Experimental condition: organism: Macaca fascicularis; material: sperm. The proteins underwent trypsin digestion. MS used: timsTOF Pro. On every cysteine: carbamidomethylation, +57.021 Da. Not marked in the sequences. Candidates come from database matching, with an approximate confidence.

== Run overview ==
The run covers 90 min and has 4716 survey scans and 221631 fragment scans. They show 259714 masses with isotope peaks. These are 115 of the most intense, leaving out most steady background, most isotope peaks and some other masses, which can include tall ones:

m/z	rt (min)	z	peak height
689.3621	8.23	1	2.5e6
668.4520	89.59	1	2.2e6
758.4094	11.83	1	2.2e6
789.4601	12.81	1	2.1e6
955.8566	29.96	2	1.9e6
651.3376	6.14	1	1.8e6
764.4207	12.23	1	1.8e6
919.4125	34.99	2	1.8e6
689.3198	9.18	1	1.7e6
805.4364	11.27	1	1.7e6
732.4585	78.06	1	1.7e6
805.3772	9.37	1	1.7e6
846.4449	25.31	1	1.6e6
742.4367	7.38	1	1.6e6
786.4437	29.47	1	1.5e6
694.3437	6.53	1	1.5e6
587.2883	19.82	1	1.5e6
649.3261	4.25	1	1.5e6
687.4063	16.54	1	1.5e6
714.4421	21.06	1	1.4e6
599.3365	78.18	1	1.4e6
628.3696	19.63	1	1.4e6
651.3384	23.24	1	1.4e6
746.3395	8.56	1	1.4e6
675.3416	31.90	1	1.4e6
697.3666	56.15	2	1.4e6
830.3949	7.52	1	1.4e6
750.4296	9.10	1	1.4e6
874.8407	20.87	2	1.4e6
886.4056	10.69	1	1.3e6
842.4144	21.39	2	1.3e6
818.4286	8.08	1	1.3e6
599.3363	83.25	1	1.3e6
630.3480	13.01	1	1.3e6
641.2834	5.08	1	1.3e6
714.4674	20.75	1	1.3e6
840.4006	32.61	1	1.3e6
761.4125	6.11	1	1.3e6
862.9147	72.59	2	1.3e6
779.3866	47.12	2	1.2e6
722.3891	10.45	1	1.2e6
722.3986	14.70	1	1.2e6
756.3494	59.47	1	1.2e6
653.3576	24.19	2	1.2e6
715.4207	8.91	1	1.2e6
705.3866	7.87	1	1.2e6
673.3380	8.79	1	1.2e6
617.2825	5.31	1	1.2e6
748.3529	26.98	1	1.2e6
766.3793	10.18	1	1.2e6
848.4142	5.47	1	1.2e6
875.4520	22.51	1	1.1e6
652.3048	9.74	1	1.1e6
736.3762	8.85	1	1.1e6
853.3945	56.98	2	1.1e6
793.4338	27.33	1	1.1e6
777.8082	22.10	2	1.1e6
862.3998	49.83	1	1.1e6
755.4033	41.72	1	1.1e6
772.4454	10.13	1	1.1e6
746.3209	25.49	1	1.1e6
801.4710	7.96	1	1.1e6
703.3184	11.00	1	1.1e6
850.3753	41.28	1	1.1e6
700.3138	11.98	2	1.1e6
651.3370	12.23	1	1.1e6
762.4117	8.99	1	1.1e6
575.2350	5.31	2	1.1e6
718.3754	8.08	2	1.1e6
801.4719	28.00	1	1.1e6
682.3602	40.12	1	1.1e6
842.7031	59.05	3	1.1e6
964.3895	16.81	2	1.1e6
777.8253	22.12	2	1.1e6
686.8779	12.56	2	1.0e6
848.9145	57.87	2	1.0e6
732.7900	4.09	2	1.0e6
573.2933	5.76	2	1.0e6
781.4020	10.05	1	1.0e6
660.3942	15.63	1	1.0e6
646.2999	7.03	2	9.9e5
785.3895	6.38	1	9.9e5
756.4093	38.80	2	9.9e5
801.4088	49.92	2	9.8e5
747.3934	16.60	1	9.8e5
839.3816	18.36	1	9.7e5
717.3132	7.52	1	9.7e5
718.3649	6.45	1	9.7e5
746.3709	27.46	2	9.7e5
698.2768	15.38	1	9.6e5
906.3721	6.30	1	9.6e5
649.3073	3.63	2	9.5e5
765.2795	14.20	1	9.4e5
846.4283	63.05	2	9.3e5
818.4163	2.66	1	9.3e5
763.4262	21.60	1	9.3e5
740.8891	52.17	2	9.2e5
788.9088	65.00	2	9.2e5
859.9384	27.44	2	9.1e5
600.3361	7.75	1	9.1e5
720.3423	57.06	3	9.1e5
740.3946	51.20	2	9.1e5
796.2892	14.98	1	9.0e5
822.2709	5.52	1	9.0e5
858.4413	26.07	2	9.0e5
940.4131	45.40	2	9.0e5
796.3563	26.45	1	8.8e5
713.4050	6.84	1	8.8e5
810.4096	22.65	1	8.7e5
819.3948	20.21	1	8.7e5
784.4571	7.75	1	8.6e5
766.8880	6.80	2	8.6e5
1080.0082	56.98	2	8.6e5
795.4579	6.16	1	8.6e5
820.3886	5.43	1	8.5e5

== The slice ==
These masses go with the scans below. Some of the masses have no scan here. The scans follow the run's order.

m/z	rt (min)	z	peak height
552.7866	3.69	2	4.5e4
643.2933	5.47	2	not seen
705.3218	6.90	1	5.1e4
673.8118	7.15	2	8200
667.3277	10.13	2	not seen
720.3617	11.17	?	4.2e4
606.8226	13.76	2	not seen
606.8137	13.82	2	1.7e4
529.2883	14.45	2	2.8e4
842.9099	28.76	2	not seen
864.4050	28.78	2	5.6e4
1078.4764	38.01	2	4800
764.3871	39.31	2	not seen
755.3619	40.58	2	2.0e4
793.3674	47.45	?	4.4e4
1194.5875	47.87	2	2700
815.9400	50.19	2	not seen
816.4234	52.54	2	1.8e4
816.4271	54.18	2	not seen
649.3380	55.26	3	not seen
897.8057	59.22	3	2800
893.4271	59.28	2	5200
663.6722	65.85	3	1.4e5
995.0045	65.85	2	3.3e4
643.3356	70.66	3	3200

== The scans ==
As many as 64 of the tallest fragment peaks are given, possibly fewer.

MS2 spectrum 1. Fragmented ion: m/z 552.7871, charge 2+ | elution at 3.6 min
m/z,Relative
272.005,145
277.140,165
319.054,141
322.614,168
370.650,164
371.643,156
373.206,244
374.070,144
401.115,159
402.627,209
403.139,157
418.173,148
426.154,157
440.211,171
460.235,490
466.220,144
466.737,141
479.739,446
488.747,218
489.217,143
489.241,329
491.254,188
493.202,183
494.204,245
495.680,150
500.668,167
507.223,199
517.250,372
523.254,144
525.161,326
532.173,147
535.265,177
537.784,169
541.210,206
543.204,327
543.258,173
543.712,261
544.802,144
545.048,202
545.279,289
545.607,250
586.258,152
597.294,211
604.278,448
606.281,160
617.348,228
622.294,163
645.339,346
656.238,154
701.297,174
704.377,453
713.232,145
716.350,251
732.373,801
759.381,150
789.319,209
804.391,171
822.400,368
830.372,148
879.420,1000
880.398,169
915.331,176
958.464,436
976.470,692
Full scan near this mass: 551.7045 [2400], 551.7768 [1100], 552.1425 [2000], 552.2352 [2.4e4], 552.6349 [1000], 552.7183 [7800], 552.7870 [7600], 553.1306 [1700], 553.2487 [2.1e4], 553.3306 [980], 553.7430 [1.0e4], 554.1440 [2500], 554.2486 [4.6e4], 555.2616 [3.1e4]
Call: KPGPGAHSPEK
Estimated probability: 99%
Explained peaks:
y3: 373.206
y9 2+: 440.211
y4: 460.235
b10 2+: 479.739
y10 2+: 488.747
b6-NH3: 491.254
int PGPGAH: 517.250
y5: 597.294
a7: 617.348
b7: 645.339
a8: 704.377
b8: 732.373
y8-H2O: 804.391
y8: 822.400
y9: 879.420
b10: 958.464
y10: 976.470

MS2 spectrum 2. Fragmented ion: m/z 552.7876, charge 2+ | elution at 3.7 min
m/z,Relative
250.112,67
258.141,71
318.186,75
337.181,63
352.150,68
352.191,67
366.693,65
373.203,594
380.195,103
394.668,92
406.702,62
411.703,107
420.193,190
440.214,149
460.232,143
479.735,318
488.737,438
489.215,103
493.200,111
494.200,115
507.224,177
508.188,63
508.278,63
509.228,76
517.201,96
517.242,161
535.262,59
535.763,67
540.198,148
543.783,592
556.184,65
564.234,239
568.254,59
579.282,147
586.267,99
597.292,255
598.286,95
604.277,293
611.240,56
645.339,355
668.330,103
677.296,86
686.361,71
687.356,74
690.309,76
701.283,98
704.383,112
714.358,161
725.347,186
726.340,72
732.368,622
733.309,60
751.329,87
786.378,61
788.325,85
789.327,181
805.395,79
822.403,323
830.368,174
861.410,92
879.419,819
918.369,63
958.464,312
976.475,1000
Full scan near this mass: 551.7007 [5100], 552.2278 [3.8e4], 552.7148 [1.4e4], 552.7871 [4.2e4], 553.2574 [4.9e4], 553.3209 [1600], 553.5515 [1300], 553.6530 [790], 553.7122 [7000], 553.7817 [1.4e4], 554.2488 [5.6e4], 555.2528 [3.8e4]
Same precursor as scan 1 and at about the same time. Shared peaks include scan 1's y3, y4, y5, y8, y9, y9 2+, y10 and y10 2+.
Call: KPGPGAHSPEK
Estimated probability: 99%
Explained peaks:
y2-H2O: 258.141
b8 2+: 366.693
y3: 373.203
b9-NH3 2+: 406.702
y8 2+: 411.703
y9 2+: 440.214
y4: 460.232
b10 2+: 479.735
y10 2+: 488.737
b6: 508.278
int PGPGAH: 517.242
p-H2O 2+: 543.783
y5-H2O: 579.282
y5: 597.292
b7: 645.339
y6: 668.330
b8-H2O: 714.358
y7: 725.347
b8: 732.368
y8: 822.403
y9-H2O: 861.410
y9: 879.419
b10: 958.464
y10: 976.475

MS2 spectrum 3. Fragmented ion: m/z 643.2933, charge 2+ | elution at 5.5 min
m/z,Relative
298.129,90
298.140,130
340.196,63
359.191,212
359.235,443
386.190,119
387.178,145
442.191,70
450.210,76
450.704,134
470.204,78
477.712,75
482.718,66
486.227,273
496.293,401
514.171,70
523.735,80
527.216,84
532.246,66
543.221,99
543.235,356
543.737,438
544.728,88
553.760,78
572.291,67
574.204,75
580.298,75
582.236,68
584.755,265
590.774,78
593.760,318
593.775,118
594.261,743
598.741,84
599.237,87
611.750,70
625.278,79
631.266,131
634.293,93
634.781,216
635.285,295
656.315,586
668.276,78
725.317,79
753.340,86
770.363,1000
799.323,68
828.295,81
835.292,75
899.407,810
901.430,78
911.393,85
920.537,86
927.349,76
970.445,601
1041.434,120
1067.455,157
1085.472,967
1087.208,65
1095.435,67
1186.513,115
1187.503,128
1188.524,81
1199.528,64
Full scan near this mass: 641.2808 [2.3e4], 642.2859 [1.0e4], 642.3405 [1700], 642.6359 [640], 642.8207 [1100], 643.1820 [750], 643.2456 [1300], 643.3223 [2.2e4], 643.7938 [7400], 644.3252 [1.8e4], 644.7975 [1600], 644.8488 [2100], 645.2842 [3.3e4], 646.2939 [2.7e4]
Call: VTDAENCHLAR
Estimated probability: 99%
Explained peaks:
b3-H2O: 298.140
y3: 359.235
b4: 387.178
y7 2+: 450.210
y4: 496.293
y9 2+: 543.235
y9 2+ isotope: 543.737
y10-H2O 2+: 584.755
y10 2+: 593.760
p-H2O 2+: 634.293
p-NH3 2+: 634.781
p-NH3 2+ isotope: 635.285
y5: 656.315
y6-NH3: 753.340
y6: 770.363
y7: 899.407
b8: 927.349
y8: 970.445
y9-H2O: 1067.455
y9: 1085.472
y10: 1186.513

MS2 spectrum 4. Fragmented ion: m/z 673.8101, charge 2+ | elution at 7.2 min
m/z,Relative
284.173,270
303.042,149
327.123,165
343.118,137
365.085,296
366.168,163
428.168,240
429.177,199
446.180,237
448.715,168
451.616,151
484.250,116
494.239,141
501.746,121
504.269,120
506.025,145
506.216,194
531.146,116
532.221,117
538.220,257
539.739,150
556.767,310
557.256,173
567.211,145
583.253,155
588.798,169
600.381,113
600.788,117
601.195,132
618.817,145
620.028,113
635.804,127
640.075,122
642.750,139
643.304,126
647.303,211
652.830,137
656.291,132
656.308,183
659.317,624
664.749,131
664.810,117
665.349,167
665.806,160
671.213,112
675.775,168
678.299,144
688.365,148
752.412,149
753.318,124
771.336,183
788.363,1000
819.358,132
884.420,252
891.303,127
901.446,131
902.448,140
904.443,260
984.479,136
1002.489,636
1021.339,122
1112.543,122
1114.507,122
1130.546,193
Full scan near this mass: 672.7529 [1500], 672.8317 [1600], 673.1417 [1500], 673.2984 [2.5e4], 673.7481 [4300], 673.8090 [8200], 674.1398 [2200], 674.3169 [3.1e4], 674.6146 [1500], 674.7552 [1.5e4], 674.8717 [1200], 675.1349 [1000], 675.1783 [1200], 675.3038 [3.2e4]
Call: ESQTLENNFHK
Estimated probability: 99%
Explained peaks:
y2: 284.173
b3-H2O: 327.123
b4-H2O: 428.168
b4: 446.180
y8 2+: 501.746
y9-H2O 2+: 556.767
y9-NH3 2+: 557.256
y10-NH3 2+: 600.788
y5: 659.317
p-H2O 2+: 664.810
y6-NH3: 771.336
y6: 788.363
y7-NH3: 884.420
y7: 901.446
y7 isotope: 902.448
y8-H2O: 984.479
y8: 1002.489
y9-H2O: 1112.543
y9: 1130.546

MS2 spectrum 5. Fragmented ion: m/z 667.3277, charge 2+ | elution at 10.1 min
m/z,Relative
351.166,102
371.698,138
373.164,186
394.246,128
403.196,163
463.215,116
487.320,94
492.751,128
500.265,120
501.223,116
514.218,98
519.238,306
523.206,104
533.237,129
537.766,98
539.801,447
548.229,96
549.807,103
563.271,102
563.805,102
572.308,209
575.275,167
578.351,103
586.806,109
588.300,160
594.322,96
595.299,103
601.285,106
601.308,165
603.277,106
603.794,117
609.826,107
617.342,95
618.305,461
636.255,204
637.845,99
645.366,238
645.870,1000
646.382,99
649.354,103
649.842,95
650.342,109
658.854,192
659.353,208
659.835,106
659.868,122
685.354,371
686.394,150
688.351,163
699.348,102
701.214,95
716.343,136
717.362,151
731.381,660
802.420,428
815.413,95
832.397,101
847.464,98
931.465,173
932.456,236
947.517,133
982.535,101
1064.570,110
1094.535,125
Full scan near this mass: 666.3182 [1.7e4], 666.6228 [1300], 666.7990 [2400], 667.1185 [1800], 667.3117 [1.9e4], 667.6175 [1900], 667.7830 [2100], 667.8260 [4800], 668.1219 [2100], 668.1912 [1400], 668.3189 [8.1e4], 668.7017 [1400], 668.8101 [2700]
Call: [Glu->pyro-Glu]-EKYEAIVEENK
Estimated probability: 40%
Explained peaks:
y3-NH3: 373.164
b3: 403.196
y4-H2O: 501.223
b4-H2O: 514.218
y4: 519.238
a5: 575.275
y5-NH3: 601.285
b5: 603.277
y5: 618.305
b6: 716.343
y6: 731.381
y7: 802.420
b7: 815.413
y8: 931.465
y9: 1094.535

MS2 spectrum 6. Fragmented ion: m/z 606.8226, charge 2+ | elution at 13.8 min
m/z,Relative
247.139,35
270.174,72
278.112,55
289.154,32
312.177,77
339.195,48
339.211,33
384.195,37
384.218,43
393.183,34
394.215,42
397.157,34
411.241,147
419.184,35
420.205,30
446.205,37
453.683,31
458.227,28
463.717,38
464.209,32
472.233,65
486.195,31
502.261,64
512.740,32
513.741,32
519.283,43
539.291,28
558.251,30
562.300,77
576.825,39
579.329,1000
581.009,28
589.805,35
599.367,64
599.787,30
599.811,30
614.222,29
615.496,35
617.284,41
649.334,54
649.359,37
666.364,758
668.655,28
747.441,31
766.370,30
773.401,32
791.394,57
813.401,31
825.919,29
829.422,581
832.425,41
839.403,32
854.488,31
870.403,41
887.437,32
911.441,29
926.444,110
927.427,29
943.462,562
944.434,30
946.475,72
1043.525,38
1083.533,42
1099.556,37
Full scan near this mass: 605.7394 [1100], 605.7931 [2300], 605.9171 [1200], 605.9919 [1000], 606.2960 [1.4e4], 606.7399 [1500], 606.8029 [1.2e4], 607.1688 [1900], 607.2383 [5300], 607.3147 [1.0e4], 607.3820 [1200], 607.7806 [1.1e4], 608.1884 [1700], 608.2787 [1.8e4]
Call: LGVNYSPAVHR
Estimated probability: 99%
Explained peaks:
b3: 270.174
int NY: 278.112
y2: 312.177
b4: 384.218
y3-NH3: 394.215
y3: 411.241
int YSPA: 419.184
y8-NH3 2+: 463.717
int VNYS: 464.209
y8 2+: 472.233
y5-NH3: 562.300
y5: 579.329
b6-NH3: 617.284
y6-NH3: 649.334
y6: 666.364
y7: 829.422
y8-NH3: 926.444
y8: 943.462
y10: 1099.556

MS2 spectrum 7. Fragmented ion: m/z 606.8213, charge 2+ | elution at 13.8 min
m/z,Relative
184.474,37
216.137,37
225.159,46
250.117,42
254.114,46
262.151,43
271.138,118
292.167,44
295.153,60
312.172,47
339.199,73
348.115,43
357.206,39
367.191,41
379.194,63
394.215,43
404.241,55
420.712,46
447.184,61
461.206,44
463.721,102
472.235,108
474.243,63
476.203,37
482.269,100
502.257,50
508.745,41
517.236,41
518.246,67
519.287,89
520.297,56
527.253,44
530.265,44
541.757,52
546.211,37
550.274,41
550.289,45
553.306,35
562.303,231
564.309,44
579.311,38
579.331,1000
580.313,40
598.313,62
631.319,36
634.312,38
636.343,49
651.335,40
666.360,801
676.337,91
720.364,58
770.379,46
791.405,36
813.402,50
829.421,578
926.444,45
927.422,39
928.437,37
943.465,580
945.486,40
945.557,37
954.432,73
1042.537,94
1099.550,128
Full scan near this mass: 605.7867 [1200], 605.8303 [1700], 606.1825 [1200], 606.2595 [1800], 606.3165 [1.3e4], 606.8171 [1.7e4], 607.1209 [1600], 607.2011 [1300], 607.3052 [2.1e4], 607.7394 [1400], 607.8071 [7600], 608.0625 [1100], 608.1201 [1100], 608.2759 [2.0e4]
Same precursor as scan 6 and at about the same time. Shared peaks include that scan's y2, y5, y6, y7, y8, y8 2+ and y10.
Call: LGVNYSPAVHR
Estimated probability: 99%
Explained peaks:
int GVN: 271.138
y2: 312.172
b4-NH3: 367.191
y3-NH3: 394.215
y8-NH3 2+: 463.721
y8 2+: 472.235
y10 2+: 550.274
y5-NH3: 562.303
y5: 579.331
p-NH3 2+: 598.313
b6: 634.312
y6: 666.360
y7: 829.421
y8-NH3: 926.444
y8: 943.465
y9: 1042.537
y10: 1099.550

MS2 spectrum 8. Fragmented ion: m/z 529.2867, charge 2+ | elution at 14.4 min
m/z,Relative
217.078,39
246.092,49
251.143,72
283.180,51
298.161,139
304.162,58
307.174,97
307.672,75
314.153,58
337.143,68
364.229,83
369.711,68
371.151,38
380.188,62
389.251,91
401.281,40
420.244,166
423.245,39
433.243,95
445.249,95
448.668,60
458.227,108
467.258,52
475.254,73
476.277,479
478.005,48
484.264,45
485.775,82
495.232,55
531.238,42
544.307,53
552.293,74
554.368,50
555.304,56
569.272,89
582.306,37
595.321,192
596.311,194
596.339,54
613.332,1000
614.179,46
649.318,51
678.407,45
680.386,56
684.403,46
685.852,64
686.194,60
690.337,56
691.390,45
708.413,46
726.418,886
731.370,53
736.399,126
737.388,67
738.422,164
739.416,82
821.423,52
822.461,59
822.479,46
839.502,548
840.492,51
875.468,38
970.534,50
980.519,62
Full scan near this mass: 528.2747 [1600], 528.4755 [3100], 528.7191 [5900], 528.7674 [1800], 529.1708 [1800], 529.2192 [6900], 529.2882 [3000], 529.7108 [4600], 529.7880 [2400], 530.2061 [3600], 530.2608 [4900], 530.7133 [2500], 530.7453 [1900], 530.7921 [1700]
Call: SMILHSITR
Estimated probability: 99%
Explained peaks:
y5-H2O 2+: 298.161
a3: 304.162
y5 2+: 307.174
b3-H2O: 314.153
int ILH: 364.229
y3: 389.251
b4: 445.249
y4: 476.277
y8 2+: 485.775
b5: 582.306
y5-H2O: 595.321
y5-NH3: 596.311
y5: 613.332
y6-H2O: 708.413
y6: 726.418
y7-NH3: 822.479
y7: 839.502
y8: 970.534

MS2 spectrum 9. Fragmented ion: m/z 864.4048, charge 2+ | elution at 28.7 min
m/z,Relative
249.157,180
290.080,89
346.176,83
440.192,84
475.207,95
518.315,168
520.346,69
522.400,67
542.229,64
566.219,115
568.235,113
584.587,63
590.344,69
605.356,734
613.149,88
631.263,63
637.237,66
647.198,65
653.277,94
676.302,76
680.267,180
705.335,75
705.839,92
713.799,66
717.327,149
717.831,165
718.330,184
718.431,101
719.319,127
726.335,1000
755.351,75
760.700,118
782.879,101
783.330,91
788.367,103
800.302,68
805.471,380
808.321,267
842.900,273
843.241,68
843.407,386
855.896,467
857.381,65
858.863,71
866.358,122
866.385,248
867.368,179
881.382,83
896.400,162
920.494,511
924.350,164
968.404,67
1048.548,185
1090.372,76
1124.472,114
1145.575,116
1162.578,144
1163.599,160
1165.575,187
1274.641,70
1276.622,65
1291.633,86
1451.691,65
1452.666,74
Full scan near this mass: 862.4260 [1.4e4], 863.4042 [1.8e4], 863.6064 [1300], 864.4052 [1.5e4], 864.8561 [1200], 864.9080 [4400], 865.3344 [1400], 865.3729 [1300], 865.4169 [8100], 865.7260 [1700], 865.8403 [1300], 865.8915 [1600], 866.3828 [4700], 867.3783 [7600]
Call: YICENQDSISSK[Carbamyl]LK
Estimated probability: 80%
Lower-ranked matches: YICENQDSISSKLK[Carbamyl], 5%
Explained peaks (first sequence):
a2: 249.157
int CE: 290.080
b4: 566.219
y5: 605.356
b5: 680.267
y12-H2O 2+: 717.327
y12-NH3 2+: 717.831
y12-NH3 2+ isotope: 718.330
y6: 718.431
y12 2+: 726.335
y13 2+: 782.879
y7: 805.471
b6: 808.321
p-NH3 2+: 855.896
y8: 920.494
y9: 1048.548
y10-NH3: 1145.575
y10: 1162.578
y11: 1291.633

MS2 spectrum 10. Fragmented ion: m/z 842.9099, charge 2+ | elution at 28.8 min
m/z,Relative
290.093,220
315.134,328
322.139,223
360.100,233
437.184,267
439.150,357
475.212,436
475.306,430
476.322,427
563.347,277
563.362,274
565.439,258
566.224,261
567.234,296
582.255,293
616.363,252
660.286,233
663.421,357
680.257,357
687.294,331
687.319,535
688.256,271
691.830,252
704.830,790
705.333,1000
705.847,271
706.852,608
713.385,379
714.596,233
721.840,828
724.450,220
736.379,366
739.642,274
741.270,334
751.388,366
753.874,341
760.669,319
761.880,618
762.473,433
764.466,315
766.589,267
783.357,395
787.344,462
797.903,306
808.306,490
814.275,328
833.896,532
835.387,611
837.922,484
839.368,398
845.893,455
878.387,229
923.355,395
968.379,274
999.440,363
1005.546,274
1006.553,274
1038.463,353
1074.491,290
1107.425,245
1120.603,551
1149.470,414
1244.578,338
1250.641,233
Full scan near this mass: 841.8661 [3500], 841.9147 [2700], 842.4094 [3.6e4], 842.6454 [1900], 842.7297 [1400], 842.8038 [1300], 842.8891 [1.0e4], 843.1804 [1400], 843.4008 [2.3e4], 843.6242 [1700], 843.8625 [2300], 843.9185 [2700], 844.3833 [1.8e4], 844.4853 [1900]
Call: YICENQDSISSKLK
Estimated probability: 90%
Explained peaks:
b3: 437.184
b4: 566.224
b5: 680.257
y12 2+: 704.830
y12 2+ isotope: 705.333
y7: 762.473
p-H2O 2+: 833.896
b7: 923.355
y9: 1005.546
y9 isotope: 1006.553

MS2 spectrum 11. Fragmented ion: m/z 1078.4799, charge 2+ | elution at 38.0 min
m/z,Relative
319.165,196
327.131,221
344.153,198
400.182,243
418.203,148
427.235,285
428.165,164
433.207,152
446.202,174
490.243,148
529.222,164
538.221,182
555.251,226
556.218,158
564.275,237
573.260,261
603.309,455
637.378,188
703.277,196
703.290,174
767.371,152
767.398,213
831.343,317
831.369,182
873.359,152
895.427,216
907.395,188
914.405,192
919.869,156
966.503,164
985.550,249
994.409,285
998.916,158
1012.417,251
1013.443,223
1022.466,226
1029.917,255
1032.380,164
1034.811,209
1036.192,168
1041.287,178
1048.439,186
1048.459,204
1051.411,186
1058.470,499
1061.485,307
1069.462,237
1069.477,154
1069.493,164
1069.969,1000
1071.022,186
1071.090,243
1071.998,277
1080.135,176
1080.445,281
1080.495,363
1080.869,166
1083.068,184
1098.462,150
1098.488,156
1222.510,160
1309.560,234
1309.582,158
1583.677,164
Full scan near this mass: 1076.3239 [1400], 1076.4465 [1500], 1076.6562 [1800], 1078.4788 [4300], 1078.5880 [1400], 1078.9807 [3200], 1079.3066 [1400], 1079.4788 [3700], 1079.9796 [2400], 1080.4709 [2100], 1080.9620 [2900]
Call: QTNTQFQYSYEYLGNSGR
Estimated probability: 90%
Explained peaks:
y3: 319.165
b3-NH3: 327.131
b3: 344.153
y4: 433.207
y5: 490.243
b5-H2O: 555.251
b5: 573.260
y6: 603.309
b6-NH3: 703.290
b7-NH3: 831.369
y8: 895.427
b8-NH3: 994.409
y9: 1058.470
p-H2O 2+: 1069.477
p-NH3 2+: 1069.969
b9-H2O: 1080.495
b9: 1098.488
y13: 1583.677

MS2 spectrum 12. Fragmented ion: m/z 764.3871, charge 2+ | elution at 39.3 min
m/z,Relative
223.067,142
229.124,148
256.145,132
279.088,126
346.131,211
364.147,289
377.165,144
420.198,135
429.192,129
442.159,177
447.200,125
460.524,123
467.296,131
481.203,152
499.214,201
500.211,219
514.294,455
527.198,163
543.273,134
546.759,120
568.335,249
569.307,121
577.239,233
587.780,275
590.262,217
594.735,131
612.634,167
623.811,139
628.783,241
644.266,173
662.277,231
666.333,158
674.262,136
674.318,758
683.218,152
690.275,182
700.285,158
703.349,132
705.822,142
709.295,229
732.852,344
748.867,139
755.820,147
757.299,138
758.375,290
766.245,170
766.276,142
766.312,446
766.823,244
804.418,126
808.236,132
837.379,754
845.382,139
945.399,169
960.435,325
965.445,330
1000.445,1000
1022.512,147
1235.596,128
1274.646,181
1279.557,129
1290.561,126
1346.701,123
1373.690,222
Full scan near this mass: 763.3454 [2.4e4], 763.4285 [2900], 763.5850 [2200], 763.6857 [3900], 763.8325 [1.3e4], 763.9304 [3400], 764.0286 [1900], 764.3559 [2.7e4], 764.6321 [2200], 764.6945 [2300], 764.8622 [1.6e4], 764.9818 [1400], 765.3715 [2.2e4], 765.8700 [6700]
Call: FRDPLESDTIVVH
Estimated probability: 40%
Explained peaks:
y4: 467.296
y5: 568.335
b10 2+: 587.780
b6: 758.375
b8: 960.435

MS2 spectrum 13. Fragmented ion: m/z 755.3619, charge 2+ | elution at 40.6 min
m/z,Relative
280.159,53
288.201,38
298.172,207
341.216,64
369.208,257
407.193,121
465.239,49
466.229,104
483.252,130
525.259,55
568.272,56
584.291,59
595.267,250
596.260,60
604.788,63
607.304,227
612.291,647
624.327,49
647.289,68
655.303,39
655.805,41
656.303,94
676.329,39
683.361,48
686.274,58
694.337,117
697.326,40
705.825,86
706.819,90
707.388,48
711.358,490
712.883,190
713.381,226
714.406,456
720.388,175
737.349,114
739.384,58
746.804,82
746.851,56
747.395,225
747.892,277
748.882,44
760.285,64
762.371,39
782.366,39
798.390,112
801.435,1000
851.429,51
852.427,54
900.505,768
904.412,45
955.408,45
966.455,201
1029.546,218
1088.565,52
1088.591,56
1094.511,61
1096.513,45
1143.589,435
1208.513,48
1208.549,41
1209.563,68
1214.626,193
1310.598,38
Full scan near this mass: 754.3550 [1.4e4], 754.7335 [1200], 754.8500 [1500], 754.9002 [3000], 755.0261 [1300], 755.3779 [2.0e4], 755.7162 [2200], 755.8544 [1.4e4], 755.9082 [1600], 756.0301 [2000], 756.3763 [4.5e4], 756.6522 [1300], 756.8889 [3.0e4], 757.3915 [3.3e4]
Call: VTTNQDMLSIMEK
Estimated probability: 90%
Explained peaks:
y3: 407.193
y10-NH3 2+: 596.260
y10 2+: 604.788
y5: 607.304
y11 2+: 655.303
y11 2+ isotope: 655.805
y12 2+: 705.825
y6: 720.388
p-NH3 2+: 746.851
y7: 851.429
y7 isotope: 852.427
y8: 966.455
y9: 1094.511
y10: 1208.549

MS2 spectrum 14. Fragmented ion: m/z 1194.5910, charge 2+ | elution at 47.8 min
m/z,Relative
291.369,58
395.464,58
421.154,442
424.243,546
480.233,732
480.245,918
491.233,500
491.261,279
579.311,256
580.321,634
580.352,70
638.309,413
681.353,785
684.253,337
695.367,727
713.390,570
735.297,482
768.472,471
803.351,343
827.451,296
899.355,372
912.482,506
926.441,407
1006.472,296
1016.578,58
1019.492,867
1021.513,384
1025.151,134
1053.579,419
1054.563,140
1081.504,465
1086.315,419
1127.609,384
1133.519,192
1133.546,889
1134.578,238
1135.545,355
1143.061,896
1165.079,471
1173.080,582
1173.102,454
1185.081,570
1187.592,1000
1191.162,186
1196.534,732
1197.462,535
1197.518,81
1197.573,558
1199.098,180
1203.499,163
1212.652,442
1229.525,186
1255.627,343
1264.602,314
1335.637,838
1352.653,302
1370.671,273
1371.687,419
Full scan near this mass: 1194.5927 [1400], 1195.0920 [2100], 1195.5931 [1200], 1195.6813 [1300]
Call: LIGDAAK[Carbamyl]NQVAMNPQNTVFDAK
Estimated probability: 40%
Explained peaks:
y4: 480.245
y5: 579.311
b7-NH3: 695.367
b19-H2O 2+: 1019.492
b10: 1053.579
y20 2+: 1081.504
y10: 1133.546
b12: 1255.627
y11: 1264.602
y12: 1335.637
b13-NH3: 1352.653

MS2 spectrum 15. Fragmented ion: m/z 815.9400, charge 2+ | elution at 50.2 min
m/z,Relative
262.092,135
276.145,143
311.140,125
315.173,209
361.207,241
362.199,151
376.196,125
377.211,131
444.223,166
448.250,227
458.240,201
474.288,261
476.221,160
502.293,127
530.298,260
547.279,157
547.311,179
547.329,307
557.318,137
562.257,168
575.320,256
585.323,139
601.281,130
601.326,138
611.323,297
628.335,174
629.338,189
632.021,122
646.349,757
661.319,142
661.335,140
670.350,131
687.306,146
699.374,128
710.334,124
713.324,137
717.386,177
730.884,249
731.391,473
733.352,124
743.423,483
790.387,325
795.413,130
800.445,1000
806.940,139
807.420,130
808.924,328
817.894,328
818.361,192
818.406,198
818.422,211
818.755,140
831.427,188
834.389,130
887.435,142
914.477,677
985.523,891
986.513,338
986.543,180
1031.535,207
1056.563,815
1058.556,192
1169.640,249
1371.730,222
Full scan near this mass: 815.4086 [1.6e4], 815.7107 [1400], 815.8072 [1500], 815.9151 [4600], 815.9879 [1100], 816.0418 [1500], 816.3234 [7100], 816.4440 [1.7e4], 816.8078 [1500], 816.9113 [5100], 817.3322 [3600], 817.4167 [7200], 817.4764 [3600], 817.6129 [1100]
Call: VAFGSLAANGPTALVDK
Estimated probability: 99%
Explained peaks:
y3: 361.207
b5-H2O: 444.223
y4: 474.288
b6: 575.320
y12 2+: 585.323
b7-H2O: 628.335
y6-NH3: 629.338
b7: 646.349
b8-H2O: 699.374
b8: 717.386
y15 2+: 730.884
y7: 743.423
y8: 800.445
p-H2O 2+: 806.940
p-NH3 2+: 807.420
b9: 831.427
y9: 914.477
y10: 985.523
y11: 1056.563
y12: 1169.640

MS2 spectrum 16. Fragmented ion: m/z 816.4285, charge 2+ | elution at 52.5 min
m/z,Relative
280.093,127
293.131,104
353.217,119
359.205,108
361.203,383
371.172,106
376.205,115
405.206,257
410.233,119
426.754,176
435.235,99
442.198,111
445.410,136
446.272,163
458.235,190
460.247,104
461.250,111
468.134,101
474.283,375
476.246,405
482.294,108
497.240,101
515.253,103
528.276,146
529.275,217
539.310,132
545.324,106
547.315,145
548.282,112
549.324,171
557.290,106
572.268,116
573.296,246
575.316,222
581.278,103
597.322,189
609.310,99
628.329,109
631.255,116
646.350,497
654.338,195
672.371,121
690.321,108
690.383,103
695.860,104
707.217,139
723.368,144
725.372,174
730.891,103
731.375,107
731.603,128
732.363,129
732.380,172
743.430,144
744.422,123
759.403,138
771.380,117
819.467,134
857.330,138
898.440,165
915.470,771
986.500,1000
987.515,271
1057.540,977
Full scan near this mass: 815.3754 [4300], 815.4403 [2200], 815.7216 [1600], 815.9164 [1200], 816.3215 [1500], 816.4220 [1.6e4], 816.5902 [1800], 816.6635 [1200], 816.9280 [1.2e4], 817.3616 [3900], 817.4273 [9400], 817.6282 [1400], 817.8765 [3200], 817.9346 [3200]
Against scan 15, this peptide measures about 0.98 Da heavier. Recurring here: scan 15's b6, b7, y3, y4 and y7. Moved by the same mass, divided by the ion's charge: scan 15's y9 to 915.470, y11 to 1057.540, y15 2+ to 731.375.
Call: VAFGSLAAN[Deamidated]GPTALVDK
Estimated probability: 90%
Explained peaks:
y3: 361.203
y9 2+: 458.235
y4: 474.283
int PTALV: 482.294
y11 2+: 529.275
y5: 545.324
a6: 547.315
b6: 575.316
int PTALVD: 597.322
b7-H2O: 628.329
b7: 646.350
y15 2+: 731.375
y7: 743.430
y9-NH3: 898.440
y9: 915.470
b11: 986.500
y11: 1057.540

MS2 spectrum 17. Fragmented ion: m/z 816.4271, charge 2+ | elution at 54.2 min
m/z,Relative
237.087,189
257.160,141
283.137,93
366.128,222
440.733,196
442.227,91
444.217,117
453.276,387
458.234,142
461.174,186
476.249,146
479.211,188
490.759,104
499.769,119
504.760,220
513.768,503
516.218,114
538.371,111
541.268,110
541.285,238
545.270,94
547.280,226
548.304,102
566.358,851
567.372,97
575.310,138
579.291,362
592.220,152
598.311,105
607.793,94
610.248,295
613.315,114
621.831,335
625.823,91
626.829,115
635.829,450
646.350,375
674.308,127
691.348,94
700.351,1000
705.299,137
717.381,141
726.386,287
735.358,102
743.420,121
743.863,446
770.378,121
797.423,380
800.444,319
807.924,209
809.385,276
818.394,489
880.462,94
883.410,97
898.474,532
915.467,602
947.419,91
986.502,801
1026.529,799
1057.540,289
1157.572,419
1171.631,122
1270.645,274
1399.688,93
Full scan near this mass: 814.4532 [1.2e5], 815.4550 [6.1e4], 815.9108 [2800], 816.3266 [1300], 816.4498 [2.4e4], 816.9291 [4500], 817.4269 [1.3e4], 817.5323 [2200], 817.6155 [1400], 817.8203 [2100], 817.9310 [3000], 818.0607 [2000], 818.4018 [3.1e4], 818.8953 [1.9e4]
The same precursor as scan 16, but 2 min later. Recurring here: that scan's b6, b7, b11, y7, y9, y9 2+ and y11.
Call: VAFGSLAAN[Deamidated]GPTALVDK
Estimated probability: 80%
Explained peaks:
b5-H2O: 444.217
y9 2+: 458.234
b6: 575.310
b7: 646.350
b8: 717.381
y7-NH3: 726.386
y7: 743.420
y8: 800.444
p-NH3 2+: 807.924
y9: 915.467
b11: 986.502
y11: 1057.540

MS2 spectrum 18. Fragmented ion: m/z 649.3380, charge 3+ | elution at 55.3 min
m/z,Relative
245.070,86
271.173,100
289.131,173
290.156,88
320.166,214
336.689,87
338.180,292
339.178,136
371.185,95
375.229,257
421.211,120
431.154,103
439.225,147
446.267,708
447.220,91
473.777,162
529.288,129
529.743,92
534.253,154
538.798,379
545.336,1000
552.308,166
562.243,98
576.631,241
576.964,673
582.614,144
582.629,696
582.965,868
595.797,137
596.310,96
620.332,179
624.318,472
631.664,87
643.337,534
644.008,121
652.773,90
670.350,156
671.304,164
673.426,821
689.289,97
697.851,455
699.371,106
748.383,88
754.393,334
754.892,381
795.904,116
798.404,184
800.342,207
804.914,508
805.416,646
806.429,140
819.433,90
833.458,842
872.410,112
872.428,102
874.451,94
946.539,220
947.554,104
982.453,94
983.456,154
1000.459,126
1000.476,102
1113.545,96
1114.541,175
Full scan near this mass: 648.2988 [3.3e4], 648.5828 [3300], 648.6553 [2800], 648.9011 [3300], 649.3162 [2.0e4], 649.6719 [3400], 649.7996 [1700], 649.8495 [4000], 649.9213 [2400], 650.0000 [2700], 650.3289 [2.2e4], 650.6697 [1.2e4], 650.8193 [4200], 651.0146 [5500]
Call: SLHTLFGDELCKVASLR
Estimated probability: 99%
Explained peaks:
y2-NH3: 271.173
int CK: 289.131
b3-H2O: 320.166
b3: 338.180
y3: 375.229
b4-H2O: 421.211
b4: 439.225
y4: 446.267
y8 2+: 473.777
y9-H2O 2+: 529.288
y5: 545.336
b5: 552.308
y15 3+: 582.629
y15 3+ isotope: 582.965
y11 2+: 624.318
p-H2O 3+: 643.337
y6: 673.426
y12 2+: 697.851
b6: 699.371
y13 2+: 754.393
y13 2+ isotope: 754.892
y14-H2O 2+: 795.904
y14 2+: 804.914
y14 2+ isotope: 805.416
y7: 833.458
y8: 946.539
b9-H2O: 982.453
b9: 1000.459
b10: 1113.545

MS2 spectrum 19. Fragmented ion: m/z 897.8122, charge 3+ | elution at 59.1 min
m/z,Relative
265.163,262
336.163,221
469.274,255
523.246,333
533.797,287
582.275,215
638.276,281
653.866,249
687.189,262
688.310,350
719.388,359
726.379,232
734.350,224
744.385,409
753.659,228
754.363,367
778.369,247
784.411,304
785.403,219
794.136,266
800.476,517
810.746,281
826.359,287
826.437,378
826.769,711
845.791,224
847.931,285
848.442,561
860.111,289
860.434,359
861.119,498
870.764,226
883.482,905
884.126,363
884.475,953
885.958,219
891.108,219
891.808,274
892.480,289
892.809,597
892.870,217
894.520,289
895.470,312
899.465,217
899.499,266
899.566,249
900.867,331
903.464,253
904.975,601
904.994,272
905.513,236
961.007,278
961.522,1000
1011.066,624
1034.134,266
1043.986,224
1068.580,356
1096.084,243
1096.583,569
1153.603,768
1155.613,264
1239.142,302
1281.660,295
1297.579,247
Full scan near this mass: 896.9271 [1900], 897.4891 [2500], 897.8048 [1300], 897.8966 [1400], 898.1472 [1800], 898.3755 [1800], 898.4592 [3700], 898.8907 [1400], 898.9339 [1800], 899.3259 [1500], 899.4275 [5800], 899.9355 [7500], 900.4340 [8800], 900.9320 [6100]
Call: LTK[Carbamyl]DGNVLLQEMQIQHPTASLIAK
Estimated probability: 40%
Explained peaks:
int HPT: 336.163
y9 2+: 469.274
y12 2+: 653.866
y13 2+: 719.388
b7-NH3: 754.363
y8: 800.476
y22 3+: 826.437
y22 3+ isotope: 826.769
y15 2+: 847.931
y23 3+: 860.111
b8: 884.475
p-H2O 3+: 891.808
y16-H2O 2+: 895.470
y17 2+: 961.007
y20 2+: 1096.084
y20 2+ isotope: 1096.583
y21 2+: 1153.603
y22 2+: 1239.142

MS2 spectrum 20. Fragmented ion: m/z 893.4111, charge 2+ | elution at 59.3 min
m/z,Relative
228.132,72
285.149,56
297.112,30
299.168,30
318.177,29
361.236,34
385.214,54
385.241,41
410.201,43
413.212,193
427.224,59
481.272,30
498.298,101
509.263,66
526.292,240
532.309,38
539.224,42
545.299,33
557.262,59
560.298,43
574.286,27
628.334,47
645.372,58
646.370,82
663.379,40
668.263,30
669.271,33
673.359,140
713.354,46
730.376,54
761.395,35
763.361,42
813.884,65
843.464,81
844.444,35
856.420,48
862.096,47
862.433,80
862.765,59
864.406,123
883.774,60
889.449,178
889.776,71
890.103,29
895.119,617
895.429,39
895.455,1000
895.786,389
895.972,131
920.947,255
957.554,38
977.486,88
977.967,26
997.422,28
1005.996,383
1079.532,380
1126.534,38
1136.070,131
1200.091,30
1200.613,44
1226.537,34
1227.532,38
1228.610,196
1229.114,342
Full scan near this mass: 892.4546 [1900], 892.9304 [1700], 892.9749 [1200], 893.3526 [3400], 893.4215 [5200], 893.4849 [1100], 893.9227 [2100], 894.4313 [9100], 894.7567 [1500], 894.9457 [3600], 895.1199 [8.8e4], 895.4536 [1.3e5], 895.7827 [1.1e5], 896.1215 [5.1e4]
Call: ALDLFTQDTLEMCTK
Estimated probability: 90%
Explained peaks:
a5: 532.309
y4: 539.224
b5: 560.298
y5: 668.263
y8: 997.422
y10: 1226.537
y10 isotope: 1227.532

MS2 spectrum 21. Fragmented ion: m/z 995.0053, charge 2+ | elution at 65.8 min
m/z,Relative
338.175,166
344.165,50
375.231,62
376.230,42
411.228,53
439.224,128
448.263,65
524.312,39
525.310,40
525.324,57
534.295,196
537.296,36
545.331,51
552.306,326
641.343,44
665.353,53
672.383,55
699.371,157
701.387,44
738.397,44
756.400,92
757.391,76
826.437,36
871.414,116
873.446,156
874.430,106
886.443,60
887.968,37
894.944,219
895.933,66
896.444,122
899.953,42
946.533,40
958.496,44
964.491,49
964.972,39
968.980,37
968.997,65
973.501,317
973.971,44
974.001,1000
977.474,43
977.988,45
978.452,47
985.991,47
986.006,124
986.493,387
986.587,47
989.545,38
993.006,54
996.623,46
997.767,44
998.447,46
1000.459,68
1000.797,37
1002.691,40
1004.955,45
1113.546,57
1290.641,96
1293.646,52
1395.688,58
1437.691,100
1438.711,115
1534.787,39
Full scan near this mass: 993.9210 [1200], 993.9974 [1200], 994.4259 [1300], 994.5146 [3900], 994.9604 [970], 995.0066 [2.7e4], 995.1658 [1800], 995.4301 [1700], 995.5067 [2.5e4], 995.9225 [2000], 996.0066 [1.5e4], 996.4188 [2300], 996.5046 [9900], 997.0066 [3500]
Relative to scan 18, this peptide measures about 43.00 Da heavier. Recurring here: scan 18's b3, b4, b5, b6, b9, b10, y3 and y5. Moved by the same mass: scan 18's y8 to 989.545.
Call: SLHTLFGDELCK[Carbamyl]VASLR
Estimated probability: 90%
Explained peaks:
b3: 338.175
y3: 375.231
a4: 411.228
b4: 439.224
a5: 524.312
b5-H2O: 534.295
y5: 545.331
b5: 552.306
b6: 699.371
b7-H2O: 738.397
b7: 756.400
b8: 871.414
y15-NH3 2+: 886.443
y15 2+: 894.944
p-H2O 2+: 986.006
p-NH3 2+: 986.493
y8: 989.545
b9: 1000.459
b10: 1113.546
y11: 1290.641
y12: 1437.691

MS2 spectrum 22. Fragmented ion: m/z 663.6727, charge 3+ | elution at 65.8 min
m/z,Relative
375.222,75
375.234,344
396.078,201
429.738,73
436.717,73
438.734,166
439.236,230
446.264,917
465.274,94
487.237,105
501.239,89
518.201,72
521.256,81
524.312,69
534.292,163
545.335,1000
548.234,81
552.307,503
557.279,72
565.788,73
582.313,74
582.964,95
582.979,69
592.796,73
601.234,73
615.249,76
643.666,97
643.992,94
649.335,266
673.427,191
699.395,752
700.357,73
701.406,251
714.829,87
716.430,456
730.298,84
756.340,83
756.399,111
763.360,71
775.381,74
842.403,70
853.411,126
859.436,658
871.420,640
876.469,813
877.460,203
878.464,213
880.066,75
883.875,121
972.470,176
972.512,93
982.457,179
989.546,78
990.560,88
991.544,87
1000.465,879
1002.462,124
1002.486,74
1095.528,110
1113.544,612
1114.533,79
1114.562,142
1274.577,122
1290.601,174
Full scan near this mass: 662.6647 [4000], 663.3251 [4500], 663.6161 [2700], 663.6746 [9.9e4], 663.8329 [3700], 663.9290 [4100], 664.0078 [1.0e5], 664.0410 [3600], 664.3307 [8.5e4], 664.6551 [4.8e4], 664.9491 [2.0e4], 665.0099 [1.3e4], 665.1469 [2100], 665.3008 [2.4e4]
Same neutral mass as scan 21, in a different charge state and at about the same time. Recurring here: that scan's b5, b7, b8, b9, b10, y3, y5 and y8.
Call: SLHTLFGDELCK[Carbamyl]VASLR
Estimated probability: 90%
Explained peaks:
y3: 375.234
y7-H2O 2+: 429.738
y7 2+: 438.734
y4: 446.264
int LHTL: 465.274
a5: 524.312
b5-H2O: 534.292
y5: 545.335
b5: 552.307
b10 2+: 557.279
y6: 716.430
b7: 756.399
b13-H2O 2+: 763.360
b15-H2O 2+: 842.403
b8-H2O: 853.411
y7-NH3: 859.436
b8: 871.420
y7: 876.469
a9: 972.470
y8-NH3: 972.512
b9-H2O: 982.457
y8: 989.546
b9: 1000.465
b10-H2O: 1095.528
b10: 1113.544

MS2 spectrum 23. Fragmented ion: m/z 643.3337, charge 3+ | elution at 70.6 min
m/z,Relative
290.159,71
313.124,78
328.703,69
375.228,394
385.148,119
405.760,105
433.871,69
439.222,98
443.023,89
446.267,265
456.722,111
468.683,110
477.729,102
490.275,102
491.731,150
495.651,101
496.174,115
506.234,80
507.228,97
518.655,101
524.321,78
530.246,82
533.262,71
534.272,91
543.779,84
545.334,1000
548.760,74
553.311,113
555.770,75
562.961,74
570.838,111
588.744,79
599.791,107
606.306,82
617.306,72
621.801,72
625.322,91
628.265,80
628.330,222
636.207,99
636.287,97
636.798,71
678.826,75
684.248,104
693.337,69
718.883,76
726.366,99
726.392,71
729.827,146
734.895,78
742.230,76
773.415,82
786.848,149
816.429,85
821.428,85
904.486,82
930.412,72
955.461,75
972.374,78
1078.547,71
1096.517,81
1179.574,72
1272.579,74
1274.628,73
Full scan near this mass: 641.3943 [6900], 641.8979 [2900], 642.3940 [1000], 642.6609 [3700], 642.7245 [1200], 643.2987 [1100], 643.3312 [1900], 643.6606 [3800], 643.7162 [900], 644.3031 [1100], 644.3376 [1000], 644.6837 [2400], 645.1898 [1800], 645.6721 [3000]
Call: SLHTLFGD[Dehydrated]ELCKVASLR
Estimated probability: 20%
Lower-ranked matches: SLHTLFGDE[Dehydrated]LCKVASLR, 15%
Explained peaks (first sequence):
y6-NH3 2+: 328.703
y3: 375.228
b4: 439.222
y4: 446.267
b9 2+: 491.731
y5: 545.334
y11-H2O 2+: 606.306
y7-NH3: 816.429

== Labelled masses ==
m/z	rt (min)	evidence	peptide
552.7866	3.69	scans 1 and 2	KPGPGAHSPEK
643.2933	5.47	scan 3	VTDAENCHLAR
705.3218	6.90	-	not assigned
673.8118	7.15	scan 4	ESQTLENNFHK
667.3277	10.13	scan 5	[Glu->pyro-Glu]-EKYEAIVEENK (only a guess)
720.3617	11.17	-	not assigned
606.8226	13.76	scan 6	LGVNYSPAVHR
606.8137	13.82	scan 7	LGVNYSPAVHR
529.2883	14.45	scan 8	SMILHSITR
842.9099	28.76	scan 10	YICENQDSISSKLK
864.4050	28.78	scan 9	YICENQDSISSK[Carbamyl]LK (site uncertain)
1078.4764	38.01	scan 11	QTNTQFQYSYEYLGNSGR
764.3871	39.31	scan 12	FRDPLESDTIVVH (only a guess)
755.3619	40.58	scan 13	VTTNQDMLSIMEK
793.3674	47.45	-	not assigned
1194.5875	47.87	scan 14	LIGDAAK[Carbamyl]NQVAMNPQNTVFDAK (only a guess)
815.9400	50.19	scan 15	VAFGSLAANGPTALVDK
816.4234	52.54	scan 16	VAFGSLAAN[Deamidated]GPTALVDK
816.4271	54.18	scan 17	VAFGSLAAN[Deamidated]GPTALVDK (uncertain)
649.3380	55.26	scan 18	SLHTLFGDELCKVASLR
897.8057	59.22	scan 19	LTK[Carbamyl]DGNVLLQEMQIQHPTASLIAK (only a guess)
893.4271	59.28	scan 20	ALDLFTQDTLEMCTK
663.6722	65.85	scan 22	SLHTLFGDELCK[Carbamyl]VASLR
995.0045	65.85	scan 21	SLHTLFGDELCK[Carbamyl]VASLR
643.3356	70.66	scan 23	SLHTLFGD[Dehydrated]ELCKVASLR (only a guess)